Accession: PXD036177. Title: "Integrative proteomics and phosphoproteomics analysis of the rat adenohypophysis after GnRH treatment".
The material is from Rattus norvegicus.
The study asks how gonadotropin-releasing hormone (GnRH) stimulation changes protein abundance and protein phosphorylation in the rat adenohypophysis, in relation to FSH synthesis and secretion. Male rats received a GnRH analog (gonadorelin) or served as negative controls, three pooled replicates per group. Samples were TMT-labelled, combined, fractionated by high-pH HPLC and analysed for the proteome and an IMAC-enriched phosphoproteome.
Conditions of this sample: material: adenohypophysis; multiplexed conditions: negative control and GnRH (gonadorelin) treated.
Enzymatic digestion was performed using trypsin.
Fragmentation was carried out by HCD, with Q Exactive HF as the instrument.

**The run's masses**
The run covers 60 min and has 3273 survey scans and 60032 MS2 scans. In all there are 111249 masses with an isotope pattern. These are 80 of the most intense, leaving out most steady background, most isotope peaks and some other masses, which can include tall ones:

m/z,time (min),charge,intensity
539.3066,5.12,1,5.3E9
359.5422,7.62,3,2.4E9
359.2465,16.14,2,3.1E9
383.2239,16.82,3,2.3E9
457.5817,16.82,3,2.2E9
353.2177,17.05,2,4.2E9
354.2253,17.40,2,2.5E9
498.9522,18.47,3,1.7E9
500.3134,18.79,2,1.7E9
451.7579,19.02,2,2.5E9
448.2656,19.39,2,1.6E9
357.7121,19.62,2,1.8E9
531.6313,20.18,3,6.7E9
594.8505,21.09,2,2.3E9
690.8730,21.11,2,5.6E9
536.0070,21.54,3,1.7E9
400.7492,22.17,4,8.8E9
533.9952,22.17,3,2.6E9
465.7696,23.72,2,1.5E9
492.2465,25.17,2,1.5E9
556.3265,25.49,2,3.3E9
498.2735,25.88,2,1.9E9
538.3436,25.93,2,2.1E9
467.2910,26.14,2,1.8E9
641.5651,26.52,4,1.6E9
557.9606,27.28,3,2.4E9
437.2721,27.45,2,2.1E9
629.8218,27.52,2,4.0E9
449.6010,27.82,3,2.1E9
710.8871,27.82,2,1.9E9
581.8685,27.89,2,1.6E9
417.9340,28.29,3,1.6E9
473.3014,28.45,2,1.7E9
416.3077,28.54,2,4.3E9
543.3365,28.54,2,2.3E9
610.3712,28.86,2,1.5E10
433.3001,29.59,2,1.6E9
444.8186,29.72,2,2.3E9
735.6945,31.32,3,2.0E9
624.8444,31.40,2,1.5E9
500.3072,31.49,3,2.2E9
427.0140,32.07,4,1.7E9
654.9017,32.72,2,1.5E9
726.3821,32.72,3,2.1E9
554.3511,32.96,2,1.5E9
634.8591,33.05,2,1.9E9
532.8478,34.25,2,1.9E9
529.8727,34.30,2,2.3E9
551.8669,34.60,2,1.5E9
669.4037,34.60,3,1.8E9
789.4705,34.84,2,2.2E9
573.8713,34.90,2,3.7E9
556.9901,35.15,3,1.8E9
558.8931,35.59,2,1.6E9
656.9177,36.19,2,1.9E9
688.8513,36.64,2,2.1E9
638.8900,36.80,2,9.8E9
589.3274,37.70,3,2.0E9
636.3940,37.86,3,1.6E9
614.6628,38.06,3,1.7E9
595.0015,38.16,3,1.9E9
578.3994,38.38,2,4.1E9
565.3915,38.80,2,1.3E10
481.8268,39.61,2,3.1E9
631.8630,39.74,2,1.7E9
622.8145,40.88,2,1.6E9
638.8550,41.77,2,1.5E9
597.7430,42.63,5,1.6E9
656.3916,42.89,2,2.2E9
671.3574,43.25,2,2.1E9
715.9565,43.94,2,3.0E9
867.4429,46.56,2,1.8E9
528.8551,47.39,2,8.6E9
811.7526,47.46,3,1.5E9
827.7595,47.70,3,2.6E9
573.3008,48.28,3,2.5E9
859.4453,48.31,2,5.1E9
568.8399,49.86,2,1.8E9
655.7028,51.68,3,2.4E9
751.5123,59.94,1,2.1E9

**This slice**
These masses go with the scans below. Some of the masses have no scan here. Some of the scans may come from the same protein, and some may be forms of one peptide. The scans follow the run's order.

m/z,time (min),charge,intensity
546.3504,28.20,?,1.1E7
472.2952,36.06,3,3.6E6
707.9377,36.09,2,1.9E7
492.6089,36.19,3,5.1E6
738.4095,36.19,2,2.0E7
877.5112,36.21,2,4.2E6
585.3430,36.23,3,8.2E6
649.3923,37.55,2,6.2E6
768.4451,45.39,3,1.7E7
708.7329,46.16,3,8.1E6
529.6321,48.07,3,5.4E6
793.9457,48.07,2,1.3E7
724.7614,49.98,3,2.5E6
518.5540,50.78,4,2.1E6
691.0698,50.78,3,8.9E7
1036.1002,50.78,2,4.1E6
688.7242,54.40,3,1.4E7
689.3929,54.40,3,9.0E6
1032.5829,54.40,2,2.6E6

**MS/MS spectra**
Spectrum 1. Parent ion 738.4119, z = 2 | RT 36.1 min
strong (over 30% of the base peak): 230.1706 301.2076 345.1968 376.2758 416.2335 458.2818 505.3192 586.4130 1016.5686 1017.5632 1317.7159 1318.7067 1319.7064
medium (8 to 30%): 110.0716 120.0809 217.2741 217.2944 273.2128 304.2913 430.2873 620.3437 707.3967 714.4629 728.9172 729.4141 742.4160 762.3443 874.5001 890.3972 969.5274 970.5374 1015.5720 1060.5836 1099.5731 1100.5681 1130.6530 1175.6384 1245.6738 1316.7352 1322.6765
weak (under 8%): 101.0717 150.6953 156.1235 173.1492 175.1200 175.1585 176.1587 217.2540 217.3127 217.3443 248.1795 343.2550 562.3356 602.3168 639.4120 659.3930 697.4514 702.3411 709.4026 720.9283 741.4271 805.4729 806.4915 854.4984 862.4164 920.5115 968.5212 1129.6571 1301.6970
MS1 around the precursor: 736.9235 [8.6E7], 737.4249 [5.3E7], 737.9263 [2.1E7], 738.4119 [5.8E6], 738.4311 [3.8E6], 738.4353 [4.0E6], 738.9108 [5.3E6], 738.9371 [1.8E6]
Assigned peaks: 376.2758: y(1), 586.4130: y(3), 714.4629: y(4), 874.5001: y(5), 1060.5836: y(6), 301.2076: b(1), 416.2335: b(2), 602.3168: b(3), 762.3443: b(4), 890.3972: b(5), 697.4514: y(4)-NH3, 273.2128: a(1), 101.0717: Imm-Q, 230.1706: tag ion
Call: [+229.1629]-ADWC[+57.0215]QPLK[+229.1629]
Assignment confidence: almost certain, 98%
Source protein: Afamin (Afm, P36953)

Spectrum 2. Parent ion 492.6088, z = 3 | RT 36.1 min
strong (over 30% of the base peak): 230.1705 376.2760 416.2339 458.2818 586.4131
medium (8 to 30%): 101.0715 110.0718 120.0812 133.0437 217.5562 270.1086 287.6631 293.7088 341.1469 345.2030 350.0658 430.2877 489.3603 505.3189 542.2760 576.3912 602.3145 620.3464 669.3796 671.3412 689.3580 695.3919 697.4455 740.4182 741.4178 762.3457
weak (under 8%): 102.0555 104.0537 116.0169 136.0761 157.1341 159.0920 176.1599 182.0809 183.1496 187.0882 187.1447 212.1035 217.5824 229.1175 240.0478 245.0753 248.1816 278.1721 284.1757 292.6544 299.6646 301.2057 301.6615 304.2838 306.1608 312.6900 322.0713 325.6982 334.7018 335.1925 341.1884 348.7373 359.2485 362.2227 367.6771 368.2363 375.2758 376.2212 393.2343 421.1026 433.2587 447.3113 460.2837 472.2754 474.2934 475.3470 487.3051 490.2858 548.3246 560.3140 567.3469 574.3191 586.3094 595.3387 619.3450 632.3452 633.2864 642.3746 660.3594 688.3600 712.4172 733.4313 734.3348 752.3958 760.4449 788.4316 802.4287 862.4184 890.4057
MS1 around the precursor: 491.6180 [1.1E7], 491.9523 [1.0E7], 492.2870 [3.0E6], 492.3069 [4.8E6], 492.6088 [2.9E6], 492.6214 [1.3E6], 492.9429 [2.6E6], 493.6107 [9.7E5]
The same neutral mass as scan 1, in a different charge state and at about the same time. Recurring here: that scan's b(1), b(2), b(3), b(4), b(5), y(1) and y(3).
Assigned peaks: 376.2760: y(1), 489.3603: y(2), 586.4131: y(3), 293.7088: y(3)²⁺, 301.2057: b(1), 416.2339: b(2), 602.3145: b(3), 762.3457: b(4), 890.4057: b(5), 359.2485: y(1)-NH3, 697.4455: y(4)-NH3, 574.3191: a(3), 101.0715: Imm-Q, 133.0437: Imm-C(cam), 159.0920: Imm-W, 230.1705: tag ion
Call: [+229.1629]-ADWC[+57.0215]QPLK[+229.1629]
Assignment confidence: almost certain, 99%
Source protein: Afamin (Afm, P36953)

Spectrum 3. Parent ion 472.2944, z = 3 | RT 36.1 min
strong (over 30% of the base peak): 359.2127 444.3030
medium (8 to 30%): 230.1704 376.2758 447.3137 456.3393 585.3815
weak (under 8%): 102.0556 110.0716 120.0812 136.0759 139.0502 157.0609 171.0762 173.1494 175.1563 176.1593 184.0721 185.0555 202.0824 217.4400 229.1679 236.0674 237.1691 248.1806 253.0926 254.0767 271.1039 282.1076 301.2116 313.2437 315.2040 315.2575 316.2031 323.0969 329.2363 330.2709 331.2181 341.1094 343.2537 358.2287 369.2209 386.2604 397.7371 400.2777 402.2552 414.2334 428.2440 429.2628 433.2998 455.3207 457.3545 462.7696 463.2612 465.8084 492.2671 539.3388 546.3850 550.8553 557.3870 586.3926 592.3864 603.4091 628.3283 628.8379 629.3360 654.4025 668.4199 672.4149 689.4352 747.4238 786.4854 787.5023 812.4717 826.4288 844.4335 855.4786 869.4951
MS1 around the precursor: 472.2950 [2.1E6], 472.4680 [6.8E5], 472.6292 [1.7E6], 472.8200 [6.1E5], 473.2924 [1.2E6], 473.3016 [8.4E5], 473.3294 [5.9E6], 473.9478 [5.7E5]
Assigned peaks: 376.2758: y(1), 447.3137: y(2), 546.3850: y(3), 603.4091: y(4), 343.2537: b(1), 456.3393: b(2), 668.4199: b(4), 812.4717: b(6), 869.4951: b(7), 315.2575: a(1), 230.1704: tag ion
Call: [+229.1629]-ILPDSGGVAK[+229.1629]
Assignment confidence: almost certain, 99%
Source protein: CCR4-NOT transcription complex, subunit 1 (Cnot1, G3V7M0)

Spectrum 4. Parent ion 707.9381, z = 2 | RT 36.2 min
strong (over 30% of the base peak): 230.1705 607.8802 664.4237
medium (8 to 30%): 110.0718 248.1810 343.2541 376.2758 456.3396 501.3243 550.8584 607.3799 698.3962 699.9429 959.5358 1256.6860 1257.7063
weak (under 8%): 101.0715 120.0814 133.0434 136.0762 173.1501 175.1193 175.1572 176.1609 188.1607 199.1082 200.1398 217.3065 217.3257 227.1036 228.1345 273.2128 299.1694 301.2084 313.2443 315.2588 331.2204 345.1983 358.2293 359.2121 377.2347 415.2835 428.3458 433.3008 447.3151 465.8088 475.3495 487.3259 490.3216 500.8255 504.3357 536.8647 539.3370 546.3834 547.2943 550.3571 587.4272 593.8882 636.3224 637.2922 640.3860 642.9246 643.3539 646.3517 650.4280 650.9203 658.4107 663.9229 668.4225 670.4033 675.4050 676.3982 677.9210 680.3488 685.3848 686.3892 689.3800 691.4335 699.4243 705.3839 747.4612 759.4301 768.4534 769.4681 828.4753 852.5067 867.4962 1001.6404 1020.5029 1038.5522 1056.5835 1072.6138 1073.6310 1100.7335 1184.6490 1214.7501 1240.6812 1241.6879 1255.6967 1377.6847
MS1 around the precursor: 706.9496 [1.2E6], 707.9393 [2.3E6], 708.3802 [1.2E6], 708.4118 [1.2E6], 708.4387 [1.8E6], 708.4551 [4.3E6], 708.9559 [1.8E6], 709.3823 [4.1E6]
Same neutral mass as scan 3, at another charge and at about the same time. Shared peaks include scan 3's b(1), b(2), b(4), y(1), y(2) and y(3).
Assigned peaks: 376.2758: y(1), 447.3151: y(2), 546.3834: y(3), 747.4612: y(6), 959.5358: y(8), 1072.6138: y(9), 343.2541: b(1), 456.3396: b(2), 668.4225: b(4), 315.2588: a(1), 428.3458: a(2), 699.4243: precursor-NH3²⁺, 230.1705: tag ion
Call: [+229.1629]-ILPDSGGVAK[+229.1629]
Assignment confidence: almost certain, 98%
Source protein: CCR4-NOT transcription complex, subunit 1 (Cnot1, G3V7M0)

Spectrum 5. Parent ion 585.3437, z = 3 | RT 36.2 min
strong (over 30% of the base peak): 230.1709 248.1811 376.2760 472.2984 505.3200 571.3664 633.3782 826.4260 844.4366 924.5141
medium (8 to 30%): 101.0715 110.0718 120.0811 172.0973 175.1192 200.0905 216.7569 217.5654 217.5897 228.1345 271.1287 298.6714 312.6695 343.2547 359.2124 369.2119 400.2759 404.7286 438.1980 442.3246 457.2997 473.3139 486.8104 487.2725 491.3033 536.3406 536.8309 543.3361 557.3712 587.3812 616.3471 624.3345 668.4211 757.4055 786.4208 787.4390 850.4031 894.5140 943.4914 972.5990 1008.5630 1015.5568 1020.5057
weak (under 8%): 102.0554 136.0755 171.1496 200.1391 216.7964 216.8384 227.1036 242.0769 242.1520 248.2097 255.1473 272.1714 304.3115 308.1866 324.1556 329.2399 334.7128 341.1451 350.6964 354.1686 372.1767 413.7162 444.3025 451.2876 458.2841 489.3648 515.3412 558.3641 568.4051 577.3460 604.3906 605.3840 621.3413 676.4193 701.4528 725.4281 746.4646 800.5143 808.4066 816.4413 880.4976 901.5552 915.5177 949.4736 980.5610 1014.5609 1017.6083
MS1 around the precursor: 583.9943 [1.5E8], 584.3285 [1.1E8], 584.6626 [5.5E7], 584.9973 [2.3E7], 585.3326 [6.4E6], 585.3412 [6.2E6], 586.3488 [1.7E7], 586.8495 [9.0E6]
Assigned peaks: 376.2760: y(1), 505.3200: y(2), 633.3782: y(3), 746.4646: y(4), 343.2547: b(1), 442.3246: b(2), 571.3664: b(3), 668.4211: b(4), 894.5140: b(6), 1008.5630: b(7), 616.3471: y(3)-NH3, 308.1866: y(3)-H2O²⁺, 980.5610: a(7), 324.1556: internal EPP, 341.1451: internal PEN, 438.1980: internal PPEN, 101.0715: Imm-Q, 102.0554: Imm-E, 230.1709: tag ion
Call: [+229.1629]-IVEPPENIQEK[+229.1629]
Assignment confidence: almost certain, 99%
Source protein: CCR4-NOT transcription complex, subunit 1 (Cnot1, G3V7M0)

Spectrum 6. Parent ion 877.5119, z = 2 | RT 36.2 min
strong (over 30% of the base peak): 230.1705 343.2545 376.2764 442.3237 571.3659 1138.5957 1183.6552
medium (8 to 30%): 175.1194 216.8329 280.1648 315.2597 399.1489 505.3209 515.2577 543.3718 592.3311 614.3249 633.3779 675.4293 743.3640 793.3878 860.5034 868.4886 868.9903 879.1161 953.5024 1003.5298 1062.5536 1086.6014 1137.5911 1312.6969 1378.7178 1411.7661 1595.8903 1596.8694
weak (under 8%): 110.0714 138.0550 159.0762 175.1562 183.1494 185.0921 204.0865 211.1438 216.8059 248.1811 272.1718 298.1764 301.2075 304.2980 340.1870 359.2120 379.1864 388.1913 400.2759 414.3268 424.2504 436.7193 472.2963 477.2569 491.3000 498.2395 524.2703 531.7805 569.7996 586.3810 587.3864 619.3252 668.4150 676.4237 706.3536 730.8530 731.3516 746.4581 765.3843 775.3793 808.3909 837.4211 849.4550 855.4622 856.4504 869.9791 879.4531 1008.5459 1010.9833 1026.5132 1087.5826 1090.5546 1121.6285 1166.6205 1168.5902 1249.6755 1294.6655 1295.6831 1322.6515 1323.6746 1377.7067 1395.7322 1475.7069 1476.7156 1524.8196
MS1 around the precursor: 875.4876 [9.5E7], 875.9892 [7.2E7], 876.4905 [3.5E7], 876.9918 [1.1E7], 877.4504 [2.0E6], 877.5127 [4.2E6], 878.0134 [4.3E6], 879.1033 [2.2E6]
The same neutral mass as scan 5, at another charge and at about the same time. Shared peaks include scan 5's b(1), b(2), b(3), b(4), y(1), y(2), y(3) and y(4).
Assigned peaks: 376.2764: y(1), 505.3209: y(2), 633.3779: y(3), 746.4581: y(4), 860.5034: y(5), 1086.6014: y(7), 1183.6552: y(8), 592.3311: y(8)²⁺, 1312.6969: y(9), 1411.7661: y(10), 343.2545: b(1), 442.3237: b(2), 571.3659: b(3), 668.4150: b(4), 1166.6205: y(8)-NH3, 315.2597: a(1), 414.3268: a(2), 543.3718: a(3), 868.9903: precursor-NH3²⁺, 230.1705: tag ion
Call: [+229.1629]-IVEPPENIQEK[+229.1629]
Assignment confidence: almost certain, 99%
Source protein: CCR4-NOT transcription complex, subunit 1 (Cnot1, G3V7M0)

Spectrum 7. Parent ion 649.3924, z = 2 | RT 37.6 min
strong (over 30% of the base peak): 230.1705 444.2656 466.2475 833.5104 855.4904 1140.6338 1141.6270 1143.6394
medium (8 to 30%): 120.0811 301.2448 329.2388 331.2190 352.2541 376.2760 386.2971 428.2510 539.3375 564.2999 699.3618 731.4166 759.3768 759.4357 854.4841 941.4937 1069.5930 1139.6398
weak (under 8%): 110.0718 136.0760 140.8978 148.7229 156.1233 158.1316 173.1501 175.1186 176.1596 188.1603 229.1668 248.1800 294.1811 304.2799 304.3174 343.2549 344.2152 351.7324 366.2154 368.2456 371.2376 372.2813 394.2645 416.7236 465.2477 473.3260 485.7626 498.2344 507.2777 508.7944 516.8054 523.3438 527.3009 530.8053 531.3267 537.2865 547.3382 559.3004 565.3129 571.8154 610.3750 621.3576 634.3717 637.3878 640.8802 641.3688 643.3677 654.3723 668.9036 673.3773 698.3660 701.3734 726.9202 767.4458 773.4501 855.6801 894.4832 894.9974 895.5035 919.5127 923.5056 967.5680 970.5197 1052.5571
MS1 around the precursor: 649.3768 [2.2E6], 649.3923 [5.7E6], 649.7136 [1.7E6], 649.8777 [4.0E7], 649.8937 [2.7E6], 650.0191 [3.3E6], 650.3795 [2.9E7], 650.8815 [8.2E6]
Assigned peaks: 376.2760: y(1), 539.3375: y(2), 654.3723: y(3), 767.4458: y(4), 854.4841: y(5), 967.5680: y(6), 331.2190: b(1), 531.3267: b(3), 759.4357: b(5), 640.8802: precursor-NH3²⁺, 136.0760: Imm-Y, 230.1705: tag ion
Call: [+229.1629]-TISLDYK[+229.1629]
Assignment confidence: highly likely, 90%
Source protein: Activating signal cointegrator 1 complex subunit 3 (Ascc3, F1LPQ2)

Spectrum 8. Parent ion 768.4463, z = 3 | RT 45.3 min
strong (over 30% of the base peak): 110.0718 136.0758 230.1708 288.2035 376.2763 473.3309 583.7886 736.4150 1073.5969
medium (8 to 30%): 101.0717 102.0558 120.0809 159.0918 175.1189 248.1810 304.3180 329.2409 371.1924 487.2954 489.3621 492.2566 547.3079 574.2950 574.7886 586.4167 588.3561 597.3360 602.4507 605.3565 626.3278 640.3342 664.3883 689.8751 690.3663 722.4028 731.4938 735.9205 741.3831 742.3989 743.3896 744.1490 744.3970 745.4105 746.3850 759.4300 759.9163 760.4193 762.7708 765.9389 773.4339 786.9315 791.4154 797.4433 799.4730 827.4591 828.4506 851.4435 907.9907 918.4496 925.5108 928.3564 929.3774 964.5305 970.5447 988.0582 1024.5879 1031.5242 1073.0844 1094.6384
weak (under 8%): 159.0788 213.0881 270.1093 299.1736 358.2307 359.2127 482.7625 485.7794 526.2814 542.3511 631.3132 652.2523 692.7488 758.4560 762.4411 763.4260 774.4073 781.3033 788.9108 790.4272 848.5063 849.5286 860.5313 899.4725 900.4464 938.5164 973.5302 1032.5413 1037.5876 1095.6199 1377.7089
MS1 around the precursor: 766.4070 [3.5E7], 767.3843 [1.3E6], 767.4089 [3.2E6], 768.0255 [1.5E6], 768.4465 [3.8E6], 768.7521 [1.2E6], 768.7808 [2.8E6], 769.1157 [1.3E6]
Assigned peaks: 376.2763: y(1), 489.3621: y(2), 602.4507: y(3), 731.4938: y(4), 860.5313: y(5), 1094.6384: y(7), 938.5164: y(13)²⁺, 988.0582: y(14)²⁺, 329.2409: b(1), 487.2954: b(6)²⁺, 605.3565: b(8)²⁺, 722.4028: b(10)²⁺, 786.9315: b(11)²⁺, 851.4435: b(12)²⁺, 907.9907: b(13)²⁺, 964.5305: b(14)²⁺, 588.3561: y(8)-H2O²⁺, 547.3079: b(7)-NH3²⁺, 899.4725: b(13)-NH3²⁺, 762.4411: precursor-H2O³⁺, 762.7708: precursor-NH3³⁺, 102.0558: Imm-E, 110.0718: Imm-H, 120.0809: Imm-F, 136.0758: Imm-Y, 230.1708: tag ion
Call: [+229.1629]-VVYRPEHVSFEELLK[+229.1629]
Assignment confidence: almost certain, 99%
Source protein: Mitochondrial peptide methionine sulfoxide reductase (Msra, Q923M1)

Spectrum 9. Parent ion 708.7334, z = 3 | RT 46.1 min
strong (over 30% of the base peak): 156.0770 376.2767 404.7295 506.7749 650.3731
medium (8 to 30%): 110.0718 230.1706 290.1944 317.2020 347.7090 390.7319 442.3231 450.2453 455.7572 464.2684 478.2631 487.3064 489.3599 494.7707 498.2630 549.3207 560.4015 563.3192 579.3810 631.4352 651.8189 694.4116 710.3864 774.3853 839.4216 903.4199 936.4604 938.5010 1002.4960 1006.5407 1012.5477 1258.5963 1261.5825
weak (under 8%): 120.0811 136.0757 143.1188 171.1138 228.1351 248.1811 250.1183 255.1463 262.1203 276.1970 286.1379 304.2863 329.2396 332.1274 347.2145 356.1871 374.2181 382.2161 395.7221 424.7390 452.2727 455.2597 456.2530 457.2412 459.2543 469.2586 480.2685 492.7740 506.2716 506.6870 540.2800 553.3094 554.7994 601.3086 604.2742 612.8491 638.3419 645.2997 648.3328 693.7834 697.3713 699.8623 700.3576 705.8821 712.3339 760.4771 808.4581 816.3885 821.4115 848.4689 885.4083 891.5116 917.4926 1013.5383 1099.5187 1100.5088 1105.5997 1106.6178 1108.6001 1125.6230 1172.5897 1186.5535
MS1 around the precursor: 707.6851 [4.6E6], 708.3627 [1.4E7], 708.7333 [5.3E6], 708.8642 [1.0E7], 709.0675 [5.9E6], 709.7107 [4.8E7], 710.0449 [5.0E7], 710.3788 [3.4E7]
Assigned peaks: 376.2767: y(1), 489.3599: y(2), 560.4015: y(3), 631.4352: y(4), 760.4771: y(5), 891.5116: y(6), 317.2020: b(1), 487.3064: b(3), 650.3731: b(4), 848.4689: b(6), 1006.5407: b(8), 1105.5997: b(9), 917.4926: b(7)-H2O, 136.0757: Imm-Y, 230.1706: tag ion
Call: [+229.1629]-SAVYPTSAVQMEAALK[+229.1629]
Assignment confidence: almost certain, 99%
Source protein: Mitochondrial peptide methionine sulfoxide reductase (Msra, Q923M1)

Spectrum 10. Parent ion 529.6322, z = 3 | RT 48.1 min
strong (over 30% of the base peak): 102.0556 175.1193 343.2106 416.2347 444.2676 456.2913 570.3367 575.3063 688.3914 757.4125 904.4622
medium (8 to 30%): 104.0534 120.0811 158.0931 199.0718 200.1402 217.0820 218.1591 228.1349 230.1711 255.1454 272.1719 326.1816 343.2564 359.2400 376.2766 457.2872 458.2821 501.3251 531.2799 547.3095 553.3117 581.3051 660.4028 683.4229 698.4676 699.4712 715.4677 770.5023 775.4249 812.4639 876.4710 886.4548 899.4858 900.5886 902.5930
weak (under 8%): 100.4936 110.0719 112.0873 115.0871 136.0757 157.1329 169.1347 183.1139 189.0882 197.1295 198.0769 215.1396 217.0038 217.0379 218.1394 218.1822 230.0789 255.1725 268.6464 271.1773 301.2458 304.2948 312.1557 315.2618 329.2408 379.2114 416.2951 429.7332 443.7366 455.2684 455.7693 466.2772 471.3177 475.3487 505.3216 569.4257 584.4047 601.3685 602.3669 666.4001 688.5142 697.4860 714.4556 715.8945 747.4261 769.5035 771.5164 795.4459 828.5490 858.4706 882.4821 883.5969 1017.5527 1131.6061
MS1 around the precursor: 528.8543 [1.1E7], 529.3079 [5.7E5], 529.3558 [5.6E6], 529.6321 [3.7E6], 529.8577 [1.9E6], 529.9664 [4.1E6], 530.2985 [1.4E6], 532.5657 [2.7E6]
Assigned peaks: 175.1193: y(1), 272.1719: y(2), 343.2106: y(3), 456.2913: y(4), 570.3367: y(5), 683.4229: y(6), 812.4639: y(7), 899.4858: y(8), 329.2408: b(1), 444.2676: b(2), 575.3063: b(3), 688.3914: b(4), 775.4249: b(5), 904.4622: b(6), 1017.5527: b(7), 1131.6061: b(8), 158.0931: y(1)-NH3, 255.1454: y(2)-NH3, 326.1816: y(3)-NH3, 553.3117: y(5)-NH3, 666.4001: y(6)-NH3, 795.4459: y(7)-NH3, 882.4821: y(8)-NH3, 757.4125: b(5)-H2O, 886.4548: b(6)-H2O, 301.2458: a(1), 547.3095: a(3), 747.4261: a(5), 876.4710: a(6), 189.0882: internal SE-CO, 199.0718: internal SE-H2O, 200.1402: internal IN-CO, 217.0820: internal SE, 228.1349: internal IN, 102.0556: Imm-E, 104.0534: Imm-M, 112.0873: Imm-R-NH3, 230.1711: tag ion
Call: [+229.1629]-VDMLSEINIAPR
Assignment confidence: almost certain, 99%
Source protein: CCR4-NOT transcription complex, subunit 1 (Cnot1, G3V7M0)

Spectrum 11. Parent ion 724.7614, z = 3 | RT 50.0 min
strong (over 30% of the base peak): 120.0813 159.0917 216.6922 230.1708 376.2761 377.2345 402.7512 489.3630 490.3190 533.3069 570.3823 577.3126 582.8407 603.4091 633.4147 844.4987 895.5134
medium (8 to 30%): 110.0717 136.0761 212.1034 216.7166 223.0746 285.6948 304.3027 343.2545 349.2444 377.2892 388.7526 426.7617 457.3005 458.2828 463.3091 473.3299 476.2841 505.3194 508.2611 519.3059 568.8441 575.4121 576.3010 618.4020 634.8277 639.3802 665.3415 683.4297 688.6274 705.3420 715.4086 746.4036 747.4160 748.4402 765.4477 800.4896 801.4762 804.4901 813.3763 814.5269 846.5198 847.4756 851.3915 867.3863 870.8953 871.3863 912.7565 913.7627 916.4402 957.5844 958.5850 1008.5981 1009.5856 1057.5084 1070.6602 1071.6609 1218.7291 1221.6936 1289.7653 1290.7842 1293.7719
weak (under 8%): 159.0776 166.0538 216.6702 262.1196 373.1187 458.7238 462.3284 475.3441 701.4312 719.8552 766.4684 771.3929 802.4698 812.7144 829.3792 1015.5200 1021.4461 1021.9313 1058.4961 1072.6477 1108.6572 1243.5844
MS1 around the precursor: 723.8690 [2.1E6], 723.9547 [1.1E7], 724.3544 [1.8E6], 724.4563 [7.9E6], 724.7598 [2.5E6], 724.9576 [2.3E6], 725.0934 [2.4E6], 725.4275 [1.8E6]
Assigned peaks: 376.2761: y(1), 463.3091: y(2), 633.4147: y(4), 748.4402: y(5), 895.5134: y(6), 1008.5981: y(7), 1221.6936: y(9), 457.3005: b(3), 570.3823: b(4), 804.4901: b(6), 402.7512: b(6)²⁺, 476.2841: b(7)²⁺, 533.3069: b(8)²⁺, 582.8407: b(9)²⁺, 639.3802: b(10)²⁺, 110.0717: Imm-H, 120.0813: Imm-F, 230.1708: tag ion
Call: [+229.1629]-GAVLPHFNVLFDGLSK[+229.1629]
Assignment confidence: almost certain, 99%
Source protein: Protein VAC14 homolog (Vac14, Q80W92)

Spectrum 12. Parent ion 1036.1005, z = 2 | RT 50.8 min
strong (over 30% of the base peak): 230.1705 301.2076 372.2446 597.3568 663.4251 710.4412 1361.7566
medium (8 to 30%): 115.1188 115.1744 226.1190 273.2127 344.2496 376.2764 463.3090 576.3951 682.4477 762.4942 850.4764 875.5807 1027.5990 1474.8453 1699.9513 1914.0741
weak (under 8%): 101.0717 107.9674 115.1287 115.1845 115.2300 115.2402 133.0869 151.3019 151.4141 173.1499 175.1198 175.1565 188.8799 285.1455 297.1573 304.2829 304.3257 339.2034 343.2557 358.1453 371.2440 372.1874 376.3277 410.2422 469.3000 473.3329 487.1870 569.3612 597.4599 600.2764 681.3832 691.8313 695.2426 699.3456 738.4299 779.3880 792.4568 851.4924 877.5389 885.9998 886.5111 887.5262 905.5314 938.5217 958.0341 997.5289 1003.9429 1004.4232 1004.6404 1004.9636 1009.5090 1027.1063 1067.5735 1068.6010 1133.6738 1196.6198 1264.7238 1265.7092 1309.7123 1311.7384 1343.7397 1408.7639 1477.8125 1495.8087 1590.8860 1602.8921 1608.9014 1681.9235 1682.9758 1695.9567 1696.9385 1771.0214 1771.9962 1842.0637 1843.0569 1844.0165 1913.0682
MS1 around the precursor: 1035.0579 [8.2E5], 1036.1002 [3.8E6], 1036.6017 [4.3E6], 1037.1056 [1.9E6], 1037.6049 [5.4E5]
Assigned peaks: 376.2764: y(1), 463.3090: y(2), 576.3951: y(3), 663.4251: y(4), 762.4942: y(5), 875.5807: y(6), 1133.6738: y(8), 1361.7566: y(10), 681.3832: y(10)²⁺, 1474.8453: y(11), 1602.8921: y(12), 1699.9513: y(13), 850.4764: y(13)²⁺, 885.9998: y(14)²⁺, 301.2076: b(1), 372.2446: b(2), 469.3000: b(3), 597.3568: b(4), 710.4412: b(5), 1067.5735: b(8), 1196.6198: b(9), 1309.7123: b(10), 1408.7639: b(11), 1495.8087: b(12), 1608.9014: b(13), 1343.7397: y(10)-H2O, 1681.9235: y(13)-H2O, 1477.8125: b(12)-H2O, 1590.8860: b(13)-H2O, 273.2127: a(1), 344.2496: a(2), 569.3612: a(4), 682.4477: a(5), 1027.1063: precursor-H2O²⁺, 1027.5990: precursor-NH3²⁺, 226.1190: internal PQ, 297.1573: internal APQ, 339.2034: internal PQL, 358.1453: internal PME, 410.2422: internal APQL, 487.1870: internal PMEE, 101.0717: Imm-Q, 230.1705: tag ion
Call: [+229.1629]-AAPQLPMEELVSLSK[+229.1629]
Assignment confidence: almost certain, 99%
Source protein: Afamin (Afm, P36953)

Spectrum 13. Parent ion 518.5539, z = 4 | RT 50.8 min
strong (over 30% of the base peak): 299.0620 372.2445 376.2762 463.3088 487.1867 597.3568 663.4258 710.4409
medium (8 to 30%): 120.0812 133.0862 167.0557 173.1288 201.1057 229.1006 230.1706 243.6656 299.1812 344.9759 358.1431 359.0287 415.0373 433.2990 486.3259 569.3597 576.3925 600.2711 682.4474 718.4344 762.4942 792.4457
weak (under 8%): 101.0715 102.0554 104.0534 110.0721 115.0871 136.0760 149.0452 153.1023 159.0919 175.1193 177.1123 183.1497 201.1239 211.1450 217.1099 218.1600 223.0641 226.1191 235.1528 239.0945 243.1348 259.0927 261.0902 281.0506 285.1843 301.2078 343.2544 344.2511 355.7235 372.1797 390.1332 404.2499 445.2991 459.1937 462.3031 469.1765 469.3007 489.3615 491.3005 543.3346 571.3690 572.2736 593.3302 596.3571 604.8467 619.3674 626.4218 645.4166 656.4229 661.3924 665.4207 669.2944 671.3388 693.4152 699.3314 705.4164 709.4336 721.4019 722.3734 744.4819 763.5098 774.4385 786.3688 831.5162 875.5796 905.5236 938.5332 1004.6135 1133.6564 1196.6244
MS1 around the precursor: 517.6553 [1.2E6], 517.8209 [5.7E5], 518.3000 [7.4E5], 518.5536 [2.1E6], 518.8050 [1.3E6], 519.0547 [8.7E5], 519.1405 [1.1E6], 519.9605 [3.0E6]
Same neutral mass as scan 12, in a different charge state and at about the same time. Recurring here: that scan's b(9), y(1), y(2), y(3), y(4), y(5), y(6) and y(8).
Assigned peaks: 376.2762: y(1), 463.3088: y(2), 576.3925: y(3), 663.4258: y(4), 762.4942: y(5), 875.5796: y(6), 1004.6135: y(7), 1133.6564: y(8), 301.2078: b(1), 372.2445: b(2), 469.3007: b(3), 597.3568: b(4), 710.4409: b(5), 938.5332: b(7), 1196.6244: b(9), 445.2991: y(2)-H2O, 645.4166: y(4)-H2O, 744.4819: y(5)-H2O, 693.4152: b(5)-NH3, 344.2511: a(2), 569.3597: a(4), 682.4474: a(5), 173.1288: internal SL-CO, 183.1497: internal LP-CO, 201.1057: internal PM-CO, 201.1239: internal SL, 211.1450: internal LP, 226.1191: internal PQ, 229.1006: internal PM, 243.1348: internal EL, 259.0927: internal EE, 261.0902: internal ME, 358.1431: internal PME, 372.1797: internal EEL, 390.1332: internal MEE, 487.1867: internal PMEE, 600.2711: internal PMEEL, 101.0715: Imm-Q, 102.0554: Imm-E, 104.0534: Imm-M, 230.1706: tag ion
Call: [+229.1629]-AAPQLPMEELVSLSK[+229.1629]
Assignment confidence: almost certain, 99%
Source protein: Afamin (Afm, P36953)

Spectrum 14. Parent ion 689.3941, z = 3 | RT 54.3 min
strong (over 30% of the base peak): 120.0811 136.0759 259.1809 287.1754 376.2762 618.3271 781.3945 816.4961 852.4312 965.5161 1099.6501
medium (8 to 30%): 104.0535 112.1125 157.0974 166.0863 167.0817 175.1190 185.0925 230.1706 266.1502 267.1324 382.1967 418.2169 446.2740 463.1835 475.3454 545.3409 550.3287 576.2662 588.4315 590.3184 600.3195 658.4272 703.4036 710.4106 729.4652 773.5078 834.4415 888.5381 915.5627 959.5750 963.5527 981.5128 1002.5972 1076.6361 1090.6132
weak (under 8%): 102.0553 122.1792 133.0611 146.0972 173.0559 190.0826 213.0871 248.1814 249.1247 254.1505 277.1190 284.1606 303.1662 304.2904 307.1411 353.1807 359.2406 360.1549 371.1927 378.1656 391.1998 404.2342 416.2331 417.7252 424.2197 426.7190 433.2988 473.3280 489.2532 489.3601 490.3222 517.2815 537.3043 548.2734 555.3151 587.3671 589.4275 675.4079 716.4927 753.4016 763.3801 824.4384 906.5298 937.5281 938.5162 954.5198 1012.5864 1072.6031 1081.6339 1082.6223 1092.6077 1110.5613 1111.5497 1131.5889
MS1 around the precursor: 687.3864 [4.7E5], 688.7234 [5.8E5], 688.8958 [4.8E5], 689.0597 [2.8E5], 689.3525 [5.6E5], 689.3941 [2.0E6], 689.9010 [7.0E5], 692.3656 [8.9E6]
Assigned peaks: 175.1190: y(1), 359.2406: y(3), 446.2740: y(4), 545.3409: y(5), 658.4272: y(6), 729.4652: y(7), 816.4961: y(8), 915.5627: y(9), 1002.5972: y(10), 1099.6501: y(11), 550.3287: y(11)²⁺, 416.2331: b(2), 517.2815: b(3), 618.3271: b(4), 781.3945: b(5), 852.4312: b(6), 965.5161: b(7), 1081.6339: y(11)-H2O, 1082.6223: y(11)-NH3, 600.3195: b(4)-H2O, 763.3801: b(5)-H2O, 1131.5889: b(9)-H2O, 753.4016: a(5), 824.4384: a(6), 157.0974: internal PS-CO, 167.0817: internal PS-H2O, 185.0925: internal PS, 266.1502: internal PSV-H2O, 284.1606: internal PSV, 371.1927: internal PSVS, 555.3151: internal PSVSAL, 136.0759: Imm-Y, 230.1706: tag ion
Call: [+229.1629]-ADTTYALPSVSALVSALR via the M+2 peak
Assignment confidence: almost certain, 99%
Source protein: Afamin (Afm, P36953)

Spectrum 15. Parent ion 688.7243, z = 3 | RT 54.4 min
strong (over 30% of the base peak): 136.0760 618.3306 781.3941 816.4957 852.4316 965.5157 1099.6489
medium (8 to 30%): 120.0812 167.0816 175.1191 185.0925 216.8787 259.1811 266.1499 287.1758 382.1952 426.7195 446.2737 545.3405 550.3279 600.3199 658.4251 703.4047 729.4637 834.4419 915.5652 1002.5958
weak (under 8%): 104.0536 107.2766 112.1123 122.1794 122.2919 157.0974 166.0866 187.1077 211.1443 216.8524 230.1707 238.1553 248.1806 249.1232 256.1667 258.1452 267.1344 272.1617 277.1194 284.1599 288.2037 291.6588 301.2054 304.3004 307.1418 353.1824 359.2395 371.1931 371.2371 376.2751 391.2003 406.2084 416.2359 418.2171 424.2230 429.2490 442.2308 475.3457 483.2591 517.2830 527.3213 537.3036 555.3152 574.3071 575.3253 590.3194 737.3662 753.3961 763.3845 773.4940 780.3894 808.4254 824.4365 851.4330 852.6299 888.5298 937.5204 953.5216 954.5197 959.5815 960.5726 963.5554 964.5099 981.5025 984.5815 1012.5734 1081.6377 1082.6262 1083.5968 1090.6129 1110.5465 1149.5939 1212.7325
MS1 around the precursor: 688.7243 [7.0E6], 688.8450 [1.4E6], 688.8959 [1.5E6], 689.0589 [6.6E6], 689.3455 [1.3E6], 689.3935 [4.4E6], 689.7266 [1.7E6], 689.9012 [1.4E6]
Assigned peaks: 175.1191: y(1), 288.2037: y(2), 359.2395: y(3), 446.2737: y(4), 545.3405: y(5), 658.4251: y(6), 729.4637: y(7), 816.4957: y(8), 915.5652: y(9), 1002.5958: y(10), 1099.6489: y(11), 550.3279: y(11)²⁺, 1212.7325: y(12), 301.2054: b(1), 416.2359: b(2), 517.2830: b(3), 618.3306: b(4), 781.3941: b(5), 852.4316: b(6), 965.5157: b(7), 1149.5939: b(9), 429.2490: y(4)-NH3, 984.5815: y(10)-H2O, 1081.6377: y(11)-H2O, 1082.6262: y(11)-NH3, 600.3199: b(4)-H2O, 763.3845: b(5)-H2O, 753.3961: a(5), 824.4365: a(6), 937.5204: a(7), 157.0974: internal PS-CO, 167.0816: internal PS-H2O, 185.0925: internal PS, 187.1077: internal SV, 211.1443: internal LP, 258.1452: internal VSA, 266.1499: internal PSV-H2O, 272.1617: internal SAL, 284.1599: internal PSV, 371.1931: internal PSVS, 442.2308: internal PSVSA, 555.3152: internal PSVSAL, 136.0760: Imm-Y, 230.1707: tag ion
Call: [+229.1629]-ADTTYALPSVSALVSALR
Assignment confidence: almost certain, 99%
Source protein: Afamin (Afm, P36953)

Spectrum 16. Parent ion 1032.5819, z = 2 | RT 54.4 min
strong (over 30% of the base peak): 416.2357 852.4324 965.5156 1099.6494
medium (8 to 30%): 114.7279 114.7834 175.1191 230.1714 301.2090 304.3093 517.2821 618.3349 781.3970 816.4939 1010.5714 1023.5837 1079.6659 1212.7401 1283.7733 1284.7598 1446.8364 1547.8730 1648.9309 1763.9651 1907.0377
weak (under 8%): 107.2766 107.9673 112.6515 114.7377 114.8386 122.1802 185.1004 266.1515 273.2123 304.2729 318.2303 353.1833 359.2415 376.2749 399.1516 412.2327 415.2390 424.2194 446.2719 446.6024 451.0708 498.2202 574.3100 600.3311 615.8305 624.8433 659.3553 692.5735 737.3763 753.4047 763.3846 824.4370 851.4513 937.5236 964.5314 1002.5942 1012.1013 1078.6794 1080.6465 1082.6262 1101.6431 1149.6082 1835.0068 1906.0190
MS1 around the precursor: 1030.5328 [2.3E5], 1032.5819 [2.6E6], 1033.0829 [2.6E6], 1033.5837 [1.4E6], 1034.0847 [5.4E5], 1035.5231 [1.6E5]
Same neutral mass as scan 15, at another charge and at about the same time. Shared peaks include scan 15's b(9), y(1), y(3), y(4), y(8), y(10), y(11) and y(12).
Assigned peaks: 175.1191: y(1), 359.2415: y(3), 446.2719: y(4), 816.4939: y(8), 1002.5942: y(10), 1099.6494: y(11), 1212.7401: y(12), 1283.7733: y(13), 1446.8364: y(14), 1547.8730: y(15), 1648.9309: y(16), 1763.9651: y(17), 301.2090: b(1), 416.2357: b(2), 517.2821: b(3), 618.3349: b(4), 781.3970: b(5), 852.4324: b(6), 965.5156: b(7), 1149.6082: b(9), 1082.6262: y(11)-NH3, 763.3846: b(5)-H2O, 273.2123: a(1), 753.4047: a(5), 824.4370: a(6), 937.5236: a(7), 1023.5837: precursor-H2O²⁺, 230.1714: tag ion
Call: [+229.1629]-ADTTYALPSVSALVSALR
Assignment confidence: almost certain, 99%
Source protein: Afamin (Afm, P36953)

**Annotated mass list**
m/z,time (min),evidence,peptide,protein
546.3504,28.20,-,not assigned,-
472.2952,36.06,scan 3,[+229.1629]-ILPDSGGVAK[+229.1629],Cnot1
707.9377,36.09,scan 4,[+229.1629]-ILPDSGGVAK[+229.1629],Cnot1
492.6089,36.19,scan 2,[+229.1629]-ADWC[+57.0215]QPLK[+229.1629],Afm
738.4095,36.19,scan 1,[+229.1629]-ADWC[+57.0215]QPLK[+229.1629],Afm
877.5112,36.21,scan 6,[+229.1629]-IVEPPENIQEK[+229.1629],Cnot1
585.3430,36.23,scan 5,[+229.1629]-IVEPPENIQEK[+229.1629],Cnot1
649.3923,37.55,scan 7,[+229.1629]-TISLDYK[+229.1629],Ascc3
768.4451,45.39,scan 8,[+229.1629]-VVYRPEHVSFEELLK[+229.1629],Msra
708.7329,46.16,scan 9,[+229.1629]-SAVYPTSAVQMEAALK[+229.1629],Msra
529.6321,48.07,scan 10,[+229.1629]-VDMLSEINIAPR,Cnot1
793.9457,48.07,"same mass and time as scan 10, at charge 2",[+229.1629]-VDMLSEINIAPR,Cnot1
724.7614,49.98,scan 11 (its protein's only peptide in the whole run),[+229.1629]-GAVLPHFNVLFDGLSK[+229.1629],Vac14 (rests on one peptide)
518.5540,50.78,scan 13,[+229.1629]-AAPQLPMEELVSLSK[+229.1629],Afm
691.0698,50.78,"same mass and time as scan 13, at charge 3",[+229.1629]-AAPQLPMEELVSLSK[+229.1629],Afm
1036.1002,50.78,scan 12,[+229.1629]-AAPQLPMEELVSLSK[+229.1629],Afm
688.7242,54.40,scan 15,[+229.1629]-ADTTYALPSVSALVSALR,Afm
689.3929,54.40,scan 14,[+229.1629]-ADTTYALPSVSALVSALR via the M+2 peak,Afm
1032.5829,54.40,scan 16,[+229.1629]-ADTTYALPSVSALVSALR,Afm

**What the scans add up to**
- Scans 1, 2, 12, 13, 14, 15 and 16: 3 peptides of Afamin (Afm, P36953). These scans cover residues 438-452 and 515-540 of its 608 residues.
- Scans 3, 4, 5, 6 and 10: 3 peptides of CCR4-NOT transcription complex, subunit 1 (Cnot1, G3V7M0). These scans cover residues 239-248, 1088-1098 and 2152-2163 of its 2376 residues.
- Scans 8 and 9: 2 peptides of Mitochondrial peptide methionine sulfoxide reductase (Msra, Q923M1). These scans cover residues 119-133 and 157-172 of its 233 residues.